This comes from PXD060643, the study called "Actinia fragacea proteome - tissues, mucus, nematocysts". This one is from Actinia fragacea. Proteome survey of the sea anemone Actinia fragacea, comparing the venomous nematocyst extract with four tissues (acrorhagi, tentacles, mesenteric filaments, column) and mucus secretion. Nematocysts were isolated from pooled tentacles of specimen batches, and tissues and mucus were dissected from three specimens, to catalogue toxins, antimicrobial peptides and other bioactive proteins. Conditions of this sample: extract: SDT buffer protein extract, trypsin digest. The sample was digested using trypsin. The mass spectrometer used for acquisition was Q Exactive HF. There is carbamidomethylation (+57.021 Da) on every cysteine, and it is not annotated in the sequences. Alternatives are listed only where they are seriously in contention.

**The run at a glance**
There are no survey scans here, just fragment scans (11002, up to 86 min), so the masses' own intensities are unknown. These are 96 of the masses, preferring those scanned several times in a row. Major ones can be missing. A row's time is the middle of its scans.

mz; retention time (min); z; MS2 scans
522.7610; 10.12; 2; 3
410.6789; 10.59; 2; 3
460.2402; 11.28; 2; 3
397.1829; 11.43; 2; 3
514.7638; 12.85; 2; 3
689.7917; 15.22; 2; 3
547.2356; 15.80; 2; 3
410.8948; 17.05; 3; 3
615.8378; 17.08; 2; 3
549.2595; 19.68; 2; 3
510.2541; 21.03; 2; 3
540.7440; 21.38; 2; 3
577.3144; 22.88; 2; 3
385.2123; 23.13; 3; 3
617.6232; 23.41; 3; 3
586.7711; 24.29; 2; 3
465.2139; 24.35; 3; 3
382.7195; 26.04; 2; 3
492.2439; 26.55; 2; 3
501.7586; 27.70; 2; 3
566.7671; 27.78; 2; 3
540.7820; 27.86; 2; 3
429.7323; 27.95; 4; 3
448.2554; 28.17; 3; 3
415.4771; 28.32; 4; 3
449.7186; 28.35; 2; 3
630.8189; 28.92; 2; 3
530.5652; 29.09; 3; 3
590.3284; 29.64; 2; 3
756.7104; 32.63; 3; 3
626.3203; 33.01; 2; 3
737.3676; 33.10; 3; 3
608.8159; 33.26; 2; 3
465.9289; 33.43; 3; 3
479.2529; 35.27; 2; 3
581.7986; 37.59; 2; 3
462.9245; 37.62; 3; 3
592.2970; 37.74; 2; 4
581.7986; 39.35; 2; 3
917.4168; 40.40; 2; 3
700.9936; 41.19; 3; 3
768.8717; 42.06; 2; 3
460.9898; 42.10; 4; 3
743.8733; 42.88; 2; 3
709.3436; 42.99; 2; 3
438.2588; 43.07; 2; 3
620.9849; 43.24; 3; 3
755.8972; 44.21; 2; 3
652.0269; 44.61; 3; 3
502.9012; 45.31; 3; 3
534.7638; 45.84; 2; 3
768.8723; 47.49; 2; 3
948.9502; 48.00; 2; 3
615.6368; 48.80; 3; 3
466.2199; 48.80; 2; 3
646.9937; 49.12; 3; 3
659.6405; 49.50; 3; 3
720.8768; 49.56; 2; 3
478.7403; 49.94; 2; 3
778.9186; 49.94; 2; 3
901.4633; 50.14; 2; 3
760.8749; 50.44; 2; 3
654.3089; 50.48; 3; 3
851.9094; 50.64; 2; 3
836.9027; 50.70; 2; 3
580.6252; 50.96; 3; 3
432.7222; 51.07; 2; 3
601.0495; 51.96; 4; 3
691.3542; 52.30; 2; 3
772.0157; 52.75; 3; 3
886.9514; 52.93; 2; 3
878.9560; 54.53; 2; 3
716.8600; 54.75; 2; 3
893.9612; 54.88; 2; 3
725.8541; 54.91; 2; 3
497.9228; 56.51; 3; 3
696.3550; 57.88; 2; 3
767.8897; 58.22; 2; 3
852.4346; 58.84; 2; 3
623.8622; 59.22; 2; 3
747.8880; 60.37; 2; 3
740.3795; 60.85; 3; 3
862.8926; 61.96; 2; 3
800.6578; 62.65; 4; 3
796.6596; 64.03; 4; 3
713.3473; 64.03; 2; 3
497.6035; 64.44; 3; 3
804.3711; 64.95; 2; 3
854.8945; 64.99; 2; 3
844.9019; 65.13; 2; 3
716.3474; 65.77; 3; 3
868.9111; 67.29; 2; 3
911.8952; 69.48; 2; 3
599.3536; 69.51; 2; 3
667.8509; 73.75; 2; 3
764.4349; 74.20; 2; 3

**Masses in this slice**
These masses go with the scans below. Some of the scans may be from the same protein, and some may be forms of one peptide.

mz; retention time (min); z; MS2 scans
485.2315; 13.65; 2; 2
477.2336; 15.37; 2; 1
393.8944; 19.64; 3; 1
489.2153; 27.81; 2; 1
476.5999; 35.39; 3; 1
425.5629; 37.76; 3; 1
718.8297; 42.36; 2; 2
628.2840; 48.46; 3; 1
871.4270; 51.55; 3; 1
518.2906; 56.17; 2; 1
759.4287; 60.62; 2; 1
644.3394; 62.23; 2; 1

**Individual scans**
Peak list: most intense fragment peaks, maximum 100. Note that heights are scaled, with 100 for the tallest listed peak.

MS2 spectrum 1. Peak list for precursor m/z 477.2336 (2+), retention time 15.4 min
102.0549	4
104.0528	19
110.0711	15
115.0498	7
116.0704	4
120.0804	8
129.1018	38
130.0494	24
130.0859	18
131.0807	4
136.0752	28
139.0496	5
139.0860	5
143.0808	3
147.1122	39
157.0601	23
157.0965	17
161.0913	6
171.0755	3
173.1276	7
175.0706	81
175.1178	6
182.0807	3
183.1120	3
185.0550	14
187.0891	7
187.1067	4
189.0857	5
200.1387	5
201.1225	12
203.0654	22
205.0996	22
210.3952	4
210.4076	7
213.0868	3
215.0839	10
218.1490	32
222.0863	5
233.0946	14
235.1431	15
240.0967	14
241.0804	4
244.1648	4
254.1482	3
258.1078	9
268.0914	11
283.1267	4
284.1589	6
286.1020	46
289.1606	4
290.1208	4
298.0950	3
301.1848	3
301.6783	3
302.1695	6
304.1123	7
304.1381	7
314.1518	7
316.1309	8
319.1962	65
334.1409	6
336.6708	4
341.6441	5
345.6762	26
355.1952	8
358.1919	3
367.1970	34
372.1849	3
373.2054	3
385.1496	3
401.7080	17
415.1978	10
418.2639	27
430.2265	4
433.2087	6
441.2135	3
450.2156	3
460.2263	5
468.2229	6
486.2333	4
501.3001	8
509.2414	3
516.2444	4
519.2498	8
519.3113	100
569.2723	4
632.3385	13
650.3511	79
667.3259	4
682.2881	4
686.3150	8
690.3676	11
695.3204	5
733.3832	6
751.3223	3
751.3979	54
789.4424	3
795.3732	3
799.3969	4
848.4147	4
Peaks accounted for:
  104.05 imm M
  129.10 y(1)-H2O
  130.09 y(1)-NH3
  147.11 y(1)
  161.09 ST-CO internal
  171.08 ST-H2O internal
  175.07 a(2)
  185.06 b(2)-H2O
  189.09 ST internal
  200.14 y(2)-H2O
  201.12 y(2)-NH3
  203.07 b(2)
  205.10 TM-CO internal
  215.08 TM-H2O internal
  218.15 y(2)
  233.09 TM internal
  286.10 b(3)-H2O
  301.18 y(3)-H2O
  302.17 y(3)-NH3
  304.11 b(3)
  316.13 TMT-H2O internal
  319.20 y(3)
  334.14 TMT internal
  367.20 y(7)-H2O^2
  373.21 TVTA internal
  418.26 y(4)
  433.21 TMTV internal
  468.22 parent-H2O^2
  501.30 y(5)-H2O
  519.31 y(5)
  632.34 y(6)-H2O
  650.35 y(6)
  733.38 y(7)-H2O
  751.40 y(7)
Assignment: DSTMTVTAK, very strong
From: HIV Tat-specific factor 1-like (LOC116301984, A0A6P8IJX9, Actinia tenebrosa)

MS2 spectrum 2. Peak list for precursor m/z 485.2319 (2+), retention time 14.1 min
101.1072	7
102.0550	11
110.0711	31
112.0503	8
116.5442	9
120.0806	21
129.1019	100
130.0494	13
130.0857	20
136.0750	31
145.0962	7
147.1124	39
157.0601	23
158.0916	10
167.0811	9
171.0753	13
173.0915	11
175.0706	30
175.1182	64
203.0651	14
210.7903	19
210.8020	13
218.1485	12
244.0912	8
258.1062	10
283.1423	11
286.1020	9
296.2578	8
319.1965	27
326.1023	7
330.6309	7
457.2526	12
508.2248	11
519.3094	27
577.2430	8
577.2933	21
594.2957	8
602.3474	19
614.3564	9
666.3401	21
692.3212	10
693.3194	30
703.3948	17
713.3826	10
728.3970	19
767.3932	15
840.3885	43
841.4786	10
Relative to scan 1, the neutral mass is about 16.00 Da heavier. The peaks in common include scan 1's b(2), y(1), y(2), y(3) and y(5). Moved by the same mass: that scan's y(6) to 666.34, y(7) to 767.39.
Peaks accounted for:
  101.11 imm K
  129.10 y(1)-H2O
  130.09 y(1)-NH3
  147.11 y(1)
  175.07 a(2)
  203.07 b(2)
  218.15 y(2)
  286.10 b(3)-H2O
  319.20 y(3)
  519.31 y(5)
  602.35 y(6)-CH4SO
  666.34 y(6)
  703.39 y(7)-CH4SO
  767.39 y(7)
Assignment: DSTM(+15.99)TVTAK, very strong
From: HIV Tat-specific factor 1-like (LOC116301984, A0A6P8IJX9, Actinia tenebrosa)

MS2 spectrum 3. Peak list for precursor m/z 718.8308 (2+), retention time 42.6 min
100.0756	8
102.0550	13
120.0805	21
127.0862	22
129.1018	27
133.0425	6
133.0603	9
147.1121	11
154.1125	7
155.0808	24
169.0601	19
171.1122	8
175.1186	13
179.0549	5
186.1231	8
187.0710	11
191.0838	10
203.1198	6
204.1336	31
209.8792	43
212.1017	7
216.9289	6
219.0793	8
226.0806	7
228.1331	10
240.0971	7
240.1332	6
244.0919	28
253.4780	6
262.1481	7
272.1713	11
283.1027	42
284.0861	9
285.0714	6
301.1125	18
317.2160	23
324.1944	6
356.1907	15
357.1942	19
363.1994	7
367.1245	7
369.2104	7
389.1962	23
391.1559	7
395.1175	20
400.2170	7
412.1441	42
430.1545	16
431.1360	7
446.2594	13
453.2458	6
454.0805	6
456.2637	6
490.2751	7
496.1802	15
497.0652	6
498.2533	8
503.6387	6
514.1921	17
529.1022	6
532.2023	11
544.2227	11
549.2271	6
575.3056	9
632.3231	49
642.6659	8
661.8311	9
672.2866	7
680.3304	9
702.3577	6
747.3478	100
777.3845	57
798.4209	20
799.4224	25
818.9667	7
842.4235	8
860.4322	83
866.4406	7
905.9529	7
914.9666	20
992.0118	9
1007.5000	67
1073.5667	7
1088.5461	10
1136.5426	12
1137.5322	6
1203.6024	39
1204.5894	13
Peaks accounted for:
  102.06 a(1)
  120.08 imm F
  129.10 y(1)-H2O
  147.11 y(1)
  169.06 b(2)-H2O
  171.11 LG internal
  186.12 y(2)-H2O
  187.07 b(2)
  204.13 y(2)
  226.08 NE-H2O internal
  244.09 NE internal
  283.10 b(3)-H2O
  284.09 b(3)-NH3
  301.11 b(3)
  317.22 y(3)
  412.14 b(4)-H2O
  430.15 b(4)
  431.14 DGEE internal
  446.26 y(4)
  575.31 y(5)
  632.32 y(6)
  747.35 y(7)
  842.42 y(8)-H2O
  860.43 y(8)
  1007.50 y(9)
  1136.54 y(10)
Assignment: EGNEFIDGEELGK, very strong
From: HIV Tat-specific factor 1-like (LOC116301984, A0A6P8IJX9, Actinia tenebrosa)

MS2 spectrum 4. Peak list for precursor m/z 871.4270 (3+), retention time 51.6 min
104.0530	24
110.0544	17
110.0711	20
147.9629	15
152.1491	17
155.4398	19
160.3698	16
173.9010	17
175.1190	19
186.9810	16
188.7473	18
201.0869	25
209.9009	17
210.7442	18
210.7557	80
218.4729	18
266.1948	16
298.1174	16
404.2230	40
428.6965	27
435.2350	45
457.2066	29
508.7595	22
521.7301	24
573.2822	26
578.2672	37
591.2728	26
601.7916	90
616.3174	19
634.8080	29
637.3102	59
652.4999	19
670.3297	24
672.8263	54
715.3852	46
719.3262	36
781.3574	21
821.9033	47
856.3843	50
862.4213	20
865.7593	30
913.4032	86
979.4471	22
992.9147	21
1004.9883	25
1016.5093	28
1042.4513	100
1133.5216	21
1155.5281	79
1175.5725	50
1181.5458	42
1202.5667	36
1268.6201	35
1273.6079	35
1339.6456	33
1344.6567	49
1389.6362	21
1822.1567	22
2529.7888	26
Peaks accounted for:
  104.05 imm M
  110.07 imm H
  175.12 y(1)
  201.09 AE internal
  404.22 y(4)
  428.70 y(8)^2
  435.24 b(9)-H2O^2
  457.21 y(9)^2
  508.76 b(10)^2
  521.73 y(10)^2
  573.28 b(11)^2
  578.27 y(11)^2
  601.79 b(12)^2
  616.32 b(6)
  634.81 y(12)^2
  637.31 b(13)^2
  670.33 y(13)^2
  672.83 b(14)^2
  715.39 b(7)
  719.33 y(7)
  856.38 y(8)
  865.76 parent-NH3^3
  913.40 y(9)
  1004.99 b(20)^2
  1016.51 b(10)
  1042.45 y(10)
  1155.53 y(11)
  1202.57 b(12)
  1268.62 y(12)
  1273.61 b(13)
  1339.65 y(13)
  1344.66 b(14)
Assignment: RAGTMVVTAEEGAALLEGHDAEAGTR, very strong
From: HIV Tat-specific factor 1-like (LOC116301984, A0A6P8IJX9, Actinia tenebrosa)

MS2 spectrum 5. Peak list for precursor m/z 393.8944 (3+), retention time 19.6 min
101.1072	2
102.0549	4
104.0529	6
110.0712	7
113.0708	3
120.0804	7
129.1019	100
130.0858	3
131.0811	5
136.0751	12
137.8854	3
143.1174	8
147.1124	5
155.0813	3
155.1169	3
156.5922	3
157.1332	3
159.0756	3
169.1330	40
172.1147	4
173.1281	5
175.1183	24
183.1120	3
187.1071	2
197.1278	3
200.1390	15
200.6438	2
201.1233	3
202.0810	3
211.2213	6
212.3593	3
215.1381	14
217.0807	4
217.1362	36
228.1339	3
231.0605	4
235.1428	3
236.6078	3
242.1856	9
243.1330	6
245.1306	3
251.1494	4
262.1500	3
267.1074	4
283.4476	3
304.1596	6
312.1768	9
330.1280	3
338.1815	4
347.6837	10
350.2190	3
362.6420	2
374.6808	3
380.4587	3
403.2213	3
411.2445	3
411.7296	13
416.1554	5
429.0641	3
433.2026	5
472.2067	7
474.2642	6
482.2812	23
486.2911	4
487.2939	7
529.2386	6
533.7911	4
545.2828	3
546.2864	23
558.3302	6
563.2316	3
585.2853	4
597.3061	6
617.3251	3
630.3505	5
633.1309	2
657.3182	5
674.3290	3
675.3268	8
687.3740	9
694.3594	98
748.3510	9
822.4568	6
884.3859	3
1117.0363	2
Peaks accounted for:
  101.11 imm K
  104.05 imm M
  110.07 imm H
  156.59 y(2)^2
  175.12 y(1)
  217.14 a(2)
  235.14 b(4)-NH3^2
  245.13 b(2)
  312.18 y(2)
  347.68 y(6)^2
  403.22 y(7)-NH3^2
  411.24 y(3)
  411.73 y(7)^2
  482.28 y(4)
  533.79 y(9)^2
  597.31 y(5)
  694.36 y(6)
  822.46 y(7)
Assignment: LMIKPDAVHR, very strong
From: Nucleoside diphosphate kinase (LOC116297553, A0A6P8IAB7, Actinia tenebrosa)

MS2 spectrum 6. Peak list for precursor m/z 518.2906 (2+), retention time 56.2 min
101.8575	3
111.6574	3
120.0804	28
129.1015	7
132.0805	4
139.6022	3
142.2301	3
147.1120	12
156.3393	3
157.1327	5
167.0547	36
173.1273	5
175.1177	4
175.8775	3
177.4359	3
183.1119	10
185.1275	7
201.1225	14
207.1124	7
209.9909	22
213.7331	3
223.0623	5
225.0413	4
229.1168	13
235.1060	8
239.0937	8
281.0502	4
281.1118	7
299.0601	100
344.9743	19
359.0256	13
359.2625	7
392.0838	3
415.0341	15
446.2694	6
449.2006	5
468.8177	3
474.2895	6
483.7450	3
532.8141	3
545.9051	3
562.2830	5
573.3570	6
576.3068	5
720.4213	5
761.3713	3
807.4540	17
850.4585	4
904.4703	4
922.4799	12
Peaks accounted for:
  120.08 imm F
  129.10 y(1)-H2O
  147.11 y(1)
  201.12 a(2)
  229.12 b(2)
  359.26 y(3)
  449.20 DSFV internal
  474.29 y(4)
  562.28 b(5)
  573.36 y(5)
  720.42 y(6)
  807.45 y(7)
  904.47 y(8)-H2O
  922.48 y(8)
Assignment: LDSFVDLVK, very strong
From: Coadhesin-like (LOC116295811, A0A6P8I3W4, Actinia tenebrosa)

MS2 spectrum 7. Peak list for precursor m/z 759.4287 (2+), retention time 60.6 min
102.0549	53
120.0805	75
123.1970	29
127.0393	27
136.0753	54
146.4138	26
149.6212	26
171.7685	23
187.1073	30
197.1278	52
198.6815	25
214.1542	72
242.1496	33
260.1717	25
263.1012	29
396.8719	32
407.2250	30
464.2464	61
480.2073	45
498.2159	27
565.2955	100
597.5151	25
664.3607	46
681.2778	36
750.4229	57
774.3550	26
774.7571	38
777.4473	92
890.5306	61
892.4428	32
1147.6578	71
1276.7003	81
Peaks accounted for:
  102.05 imm E
  136.08 imm Y
  214.15 a(2)
  242.15 b(2)
  407.23 y(3)
  464.25 y(4)
  498.22 b(5)-NH3
  565.30 y(5)
  664.36 y(6)
  750.42 parent-H2O^2
  777.45 y(7)
  890.53 y(8)
  1147.66 y(11)
  1276.70 y(12)
Assignment: QLESGLLLVTGPYK, strong
From: Large ribosomal subunit protein eL6 (LOC116291922, A0A6P8HF32, Actinia tenebrosa)

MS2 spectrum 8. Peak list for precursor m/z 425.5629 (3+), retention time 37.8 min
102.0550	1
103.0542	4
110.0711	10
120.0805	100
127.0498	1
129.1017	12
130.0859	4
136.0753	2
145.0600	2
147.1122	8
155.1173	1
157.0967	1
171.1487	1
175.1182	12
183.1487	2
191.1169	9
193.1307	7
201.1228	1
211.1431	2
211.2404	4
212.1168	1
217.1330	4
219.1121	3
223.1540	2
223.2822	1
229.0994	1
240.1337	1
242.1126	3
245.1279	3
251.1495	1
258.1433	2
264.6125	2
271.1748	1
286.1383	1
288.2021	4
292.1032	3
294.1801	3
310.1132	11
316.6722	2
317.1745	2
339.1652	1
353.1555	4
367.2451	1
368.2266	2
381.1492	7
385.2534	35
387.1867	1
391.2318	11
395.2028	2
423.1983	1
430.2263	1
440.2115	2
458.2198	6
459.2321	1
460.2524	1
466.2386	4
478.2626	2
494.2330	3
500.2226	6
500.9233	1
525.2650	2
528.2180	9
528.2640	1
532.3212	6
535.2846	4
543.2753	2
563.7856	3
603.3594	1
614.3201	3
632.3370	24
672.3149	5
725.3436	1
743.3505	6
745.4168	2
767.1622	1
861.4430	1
Peaks accounted for:
  102.06 imm E
  120.08 imm F
  145.06 a(2)
  175.12 y(1)
  183.15 PL-CO internal
  191.12 AF-CO internal
  193.13 y(3)^2
  211.14 PL internal
  217.13 FP-CO internal
  219.11 AF internal
  245.13 FP internal
  258.14 a(3)
  271.17 y(2)-NH3
  286.14 b(3)
  288.20 y(2)
  367.25 y(3)-H2O
  368.23 y(3)-NH3
  385.25 y(3)
  387.19 KEE internal
  458.22 KEEA internal
  525.27 b(5)-H2O
  532.32 y(4)
  543.28 b(5)
  603.36 y(5)
  672.31 b(6)
  725.34 b(7)-H2O
  743.35 b(7)
  861.44 y(7)
Assignment: DGIKEEAFPLR, very strong
From: Proteasome subunit beta (LOC116289169, A0A6P8H9Q8, Actinia tenebrosa)

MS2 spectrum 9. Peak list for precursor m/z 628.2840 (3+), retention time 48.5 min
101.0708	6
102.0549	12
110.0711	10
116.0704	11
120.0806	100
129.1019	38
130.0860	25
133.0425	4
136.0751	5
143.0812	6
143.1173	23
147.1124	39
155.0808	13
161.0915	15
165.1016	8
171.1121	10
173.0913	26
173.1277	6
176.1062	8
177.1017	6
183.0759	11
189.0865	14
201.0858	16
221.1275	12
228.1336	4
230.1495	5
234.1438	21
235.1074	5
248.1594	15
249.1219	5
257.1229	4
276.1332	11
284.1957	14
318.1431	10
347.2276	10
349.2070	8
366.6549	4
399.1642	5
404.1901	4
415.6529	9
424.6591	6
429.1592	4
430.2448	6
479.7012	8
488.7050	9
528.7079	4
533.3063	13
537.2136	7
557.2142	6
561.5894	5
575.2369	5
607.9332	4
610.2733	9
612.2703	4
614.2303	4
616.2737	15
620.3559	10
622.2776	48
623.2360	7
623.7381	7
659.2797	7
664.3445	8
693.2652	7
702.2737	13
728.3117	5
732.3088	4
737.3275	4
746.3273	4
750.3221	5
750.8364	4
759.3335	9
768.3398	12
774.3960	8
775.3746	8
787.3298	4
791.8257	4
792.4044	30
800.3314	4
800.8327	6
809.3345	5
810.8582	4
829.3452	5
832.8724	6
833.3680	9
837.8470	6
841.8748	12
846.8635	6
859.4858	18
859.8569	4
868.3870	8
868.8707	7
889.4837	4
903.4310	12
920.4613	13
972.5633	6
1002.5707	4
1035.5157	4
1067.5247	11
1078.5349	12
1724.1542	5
Peaks accounted for: no ion series assigned
Assignment: not identified

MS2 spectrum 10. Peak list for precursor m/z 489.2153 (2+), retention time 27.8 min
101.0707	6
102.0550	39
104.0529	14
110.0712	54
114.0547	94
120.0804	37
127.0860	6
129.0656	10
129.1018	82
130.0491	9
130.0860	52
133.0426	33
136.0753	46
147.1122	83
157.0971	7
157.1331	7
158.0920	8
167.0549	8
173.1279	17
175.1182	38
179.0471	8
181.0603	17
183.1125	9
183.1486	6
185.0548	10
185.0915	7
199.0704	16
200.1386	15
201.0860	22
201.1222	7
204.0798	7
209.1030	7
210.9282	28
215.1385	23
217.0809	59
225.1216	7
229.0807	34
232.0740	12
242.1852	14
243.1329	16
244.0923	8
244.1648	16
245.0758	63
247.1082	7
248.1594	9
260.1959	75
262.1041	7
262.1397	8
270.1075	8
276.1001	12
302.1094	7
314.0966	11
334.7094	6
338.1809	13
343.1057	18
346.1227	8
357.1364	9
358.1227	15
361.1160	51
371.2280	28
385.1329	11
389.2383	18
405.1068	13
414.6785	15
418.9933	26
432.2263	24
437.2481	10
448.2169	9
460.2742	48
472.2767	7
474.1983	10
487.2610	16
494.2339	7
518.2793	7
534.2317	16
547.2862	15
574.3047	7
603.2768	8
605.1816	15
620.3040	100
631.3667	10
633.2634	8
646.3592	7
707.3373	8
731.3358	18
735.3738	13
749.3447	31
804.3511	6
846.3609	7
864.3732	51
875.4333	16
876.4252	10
Peaks accounted for:
  102.06 imm E
  114.05 b(1)
  129.10 y(1)-H2O
  130.09 y(1)-NH3
  133.04 imm C(cam)
  147.11 y(1)
  201.09 a(2)
  229.08 b(2)
  242.19 y(2)-H2O
  260.20 y(2)
  343.11 ECA-H2O internal
  358.12 b(3)
  361.12 ECA internal
  371.23 y(3)-H2O
  389.24 y(3)
  405.11 DEC internal
  460.27 y(4)
  474.20 CAEL internal
  603.28 y(5)-NH3
  620.30 y(5)
  731.34 y(6)-H2O
  749.34 y(6)
  846.36 y(7)-H2O
  864.37 y(7)
Assignment: (+42.01)-ADECAELK, very strong
From: HIV Tat-specific factor 1-like (LOC116301984, A0A6P8IJX9, Actinia tenebrosa)

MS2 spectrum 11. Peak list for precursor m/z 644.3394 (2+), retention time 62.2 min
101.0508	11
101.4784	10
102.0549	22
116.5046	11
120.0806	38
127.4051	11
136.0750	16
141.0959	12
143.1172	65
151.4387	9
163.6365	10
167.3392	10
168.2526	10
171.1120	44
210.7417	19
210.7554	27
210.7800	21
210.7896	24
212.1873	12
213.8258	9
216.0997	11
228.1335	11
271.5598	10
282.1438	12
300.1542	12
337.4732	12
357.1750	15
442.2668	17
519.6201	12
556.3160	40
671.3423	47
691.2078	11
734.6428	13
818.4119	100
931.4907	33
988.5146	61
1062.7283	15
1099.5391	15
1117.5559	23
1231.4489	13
Peaks accounted for:
  102.05 imm E
  120.08 imm F
  143.12 a(2)
  171.11 b(2)
  282.14 b(3)-H2O
  300.15 b(3)
  357.18 b(4)
  556.32 y(5)
  671.34 y(6)
  818.41 y(7)
  931.49 y(8)
  988.51 y(9)
  1099.54 y(10)-H2O
  1117.56 y(10)
Assignment: GLEGLFDNGPLR, very strong
From: Gamma-glutamyl peptidase 5-like (LOC116299149, A0A6P8I8S2, Actinia tenebrosa)

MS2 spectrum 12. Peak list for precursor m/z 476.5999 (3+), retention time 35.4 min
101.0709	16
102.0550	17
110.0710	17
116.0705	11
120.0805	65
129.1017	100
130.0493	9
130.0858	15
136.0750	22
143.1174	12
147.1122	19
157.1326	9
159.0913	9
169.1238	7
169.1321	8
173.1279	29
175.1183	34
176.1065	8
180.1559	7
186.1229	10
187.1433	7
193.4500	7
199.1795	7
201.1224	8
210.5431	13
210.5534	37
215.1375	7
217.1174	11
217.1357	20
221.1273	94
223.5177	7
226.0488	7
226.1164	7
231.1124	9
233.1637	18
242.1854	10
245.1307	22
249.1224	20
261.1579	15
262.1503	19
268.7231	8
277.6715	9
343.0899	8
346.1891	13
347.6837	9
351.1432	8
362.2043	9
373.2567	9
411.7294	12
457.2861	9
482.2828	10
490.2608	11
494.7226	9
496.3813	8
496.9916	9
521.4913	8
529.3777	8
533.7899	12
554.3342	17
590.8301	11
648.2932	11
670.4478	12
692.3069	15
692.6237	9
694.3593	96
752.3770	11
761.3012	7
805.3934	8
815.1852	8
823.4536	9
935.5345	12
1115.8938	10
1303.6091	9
Compared with scan 5, the neutral mass is about 248.12 Da heavier. Recurring here: that scan's y(1), y(4), y(6), y(6)^2, y(7)^2 and y(9)^2.
Peaks accounted for:
  110.07 imm H
  120.08 imm F
  175.12 y(1)
  221.13 a(2)
  231.11 b(2)-H2O
  249.12 b(2)
  347.68 y(6)^2
  362.20 b(3)
  411.73 y(7)^2
  482.28 y(4)
  533.79 y(9)^2
  694.36 y(6)
  935.53 y(8)
Assignment: TFLMIKPDAVHR, very strong
From: Nucleoside diphosphate kinase (LOC116297553, A0A6P8IAB7, Actinia tenebrosa)

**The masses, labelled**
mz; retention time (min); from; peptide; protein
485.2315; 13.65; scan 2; DSTM(+15.99)TVTAK; HIV Tat-specific factor 1-like (A0A6P8IJX9)
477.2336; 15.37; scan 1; DSTMTVTAK; HIV Tat-specific factor 1-like (A0A6P8IJX9)
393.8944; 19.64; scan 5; LMIKPDAVHR; Nucleoside diphosphate kinase (A0A6P8IAB7)
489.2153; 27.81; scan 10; (+42.01)-ADECAELK; HIV Tat-specific factor 1-like (A0A6P8IJX9)
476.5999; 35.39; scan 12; TFLMIKPDAVHR; Nucleoside diphosphate kinase (A0A6P8IAB7)
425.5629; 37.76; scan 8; DGIKEEAFPLR; Proteasome subunit beta (A0A6P8H9Q8)
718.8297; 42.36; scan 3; EGNEFIDGEELGK; HIV Tat-specific factor 1-like (A0A6P8IJX9)
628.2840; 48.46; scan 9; no label; -
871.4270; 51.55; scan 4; RAGTMVVTAEEGAALLEGHDAEAGTR; HIV Tat-specific factor 1-like (A0A6P8IJX9)
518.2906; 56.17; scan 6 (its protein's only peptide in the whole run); LDSFVDLVK; Coadhesin-like (A0A6P8I3W4) (rests on one peptide)
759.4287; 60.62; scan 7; QLESGLLLVTGPYK; Large ribosomal subunit protein eL6 (A0A6P8HF32)
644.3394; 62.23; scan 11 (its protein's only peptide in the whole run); GLEGLFDNGPLR; Gamma-glutamyl peptidase 5-like (A0A6P8I8S2) (rests on one peptide)

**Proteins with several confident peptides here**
- Scans 1, 2, 3, 4 and 10: 4 peptides of HIV Tat-specific factor 1-like (LOC116301984, A0A6P8IJX9, Actinia tenebrosa). These scans cover residues 2-9, 11-19, 71-83 and 119-144 of its 202 residues.
- Scans 5 and 12: 2 peptides of Nucleoside diphosphate kinase (LOC116297553, A0A6P8IAB7, Actinia tenebrosa). These scans cover residues 202-213 of its 347 residues.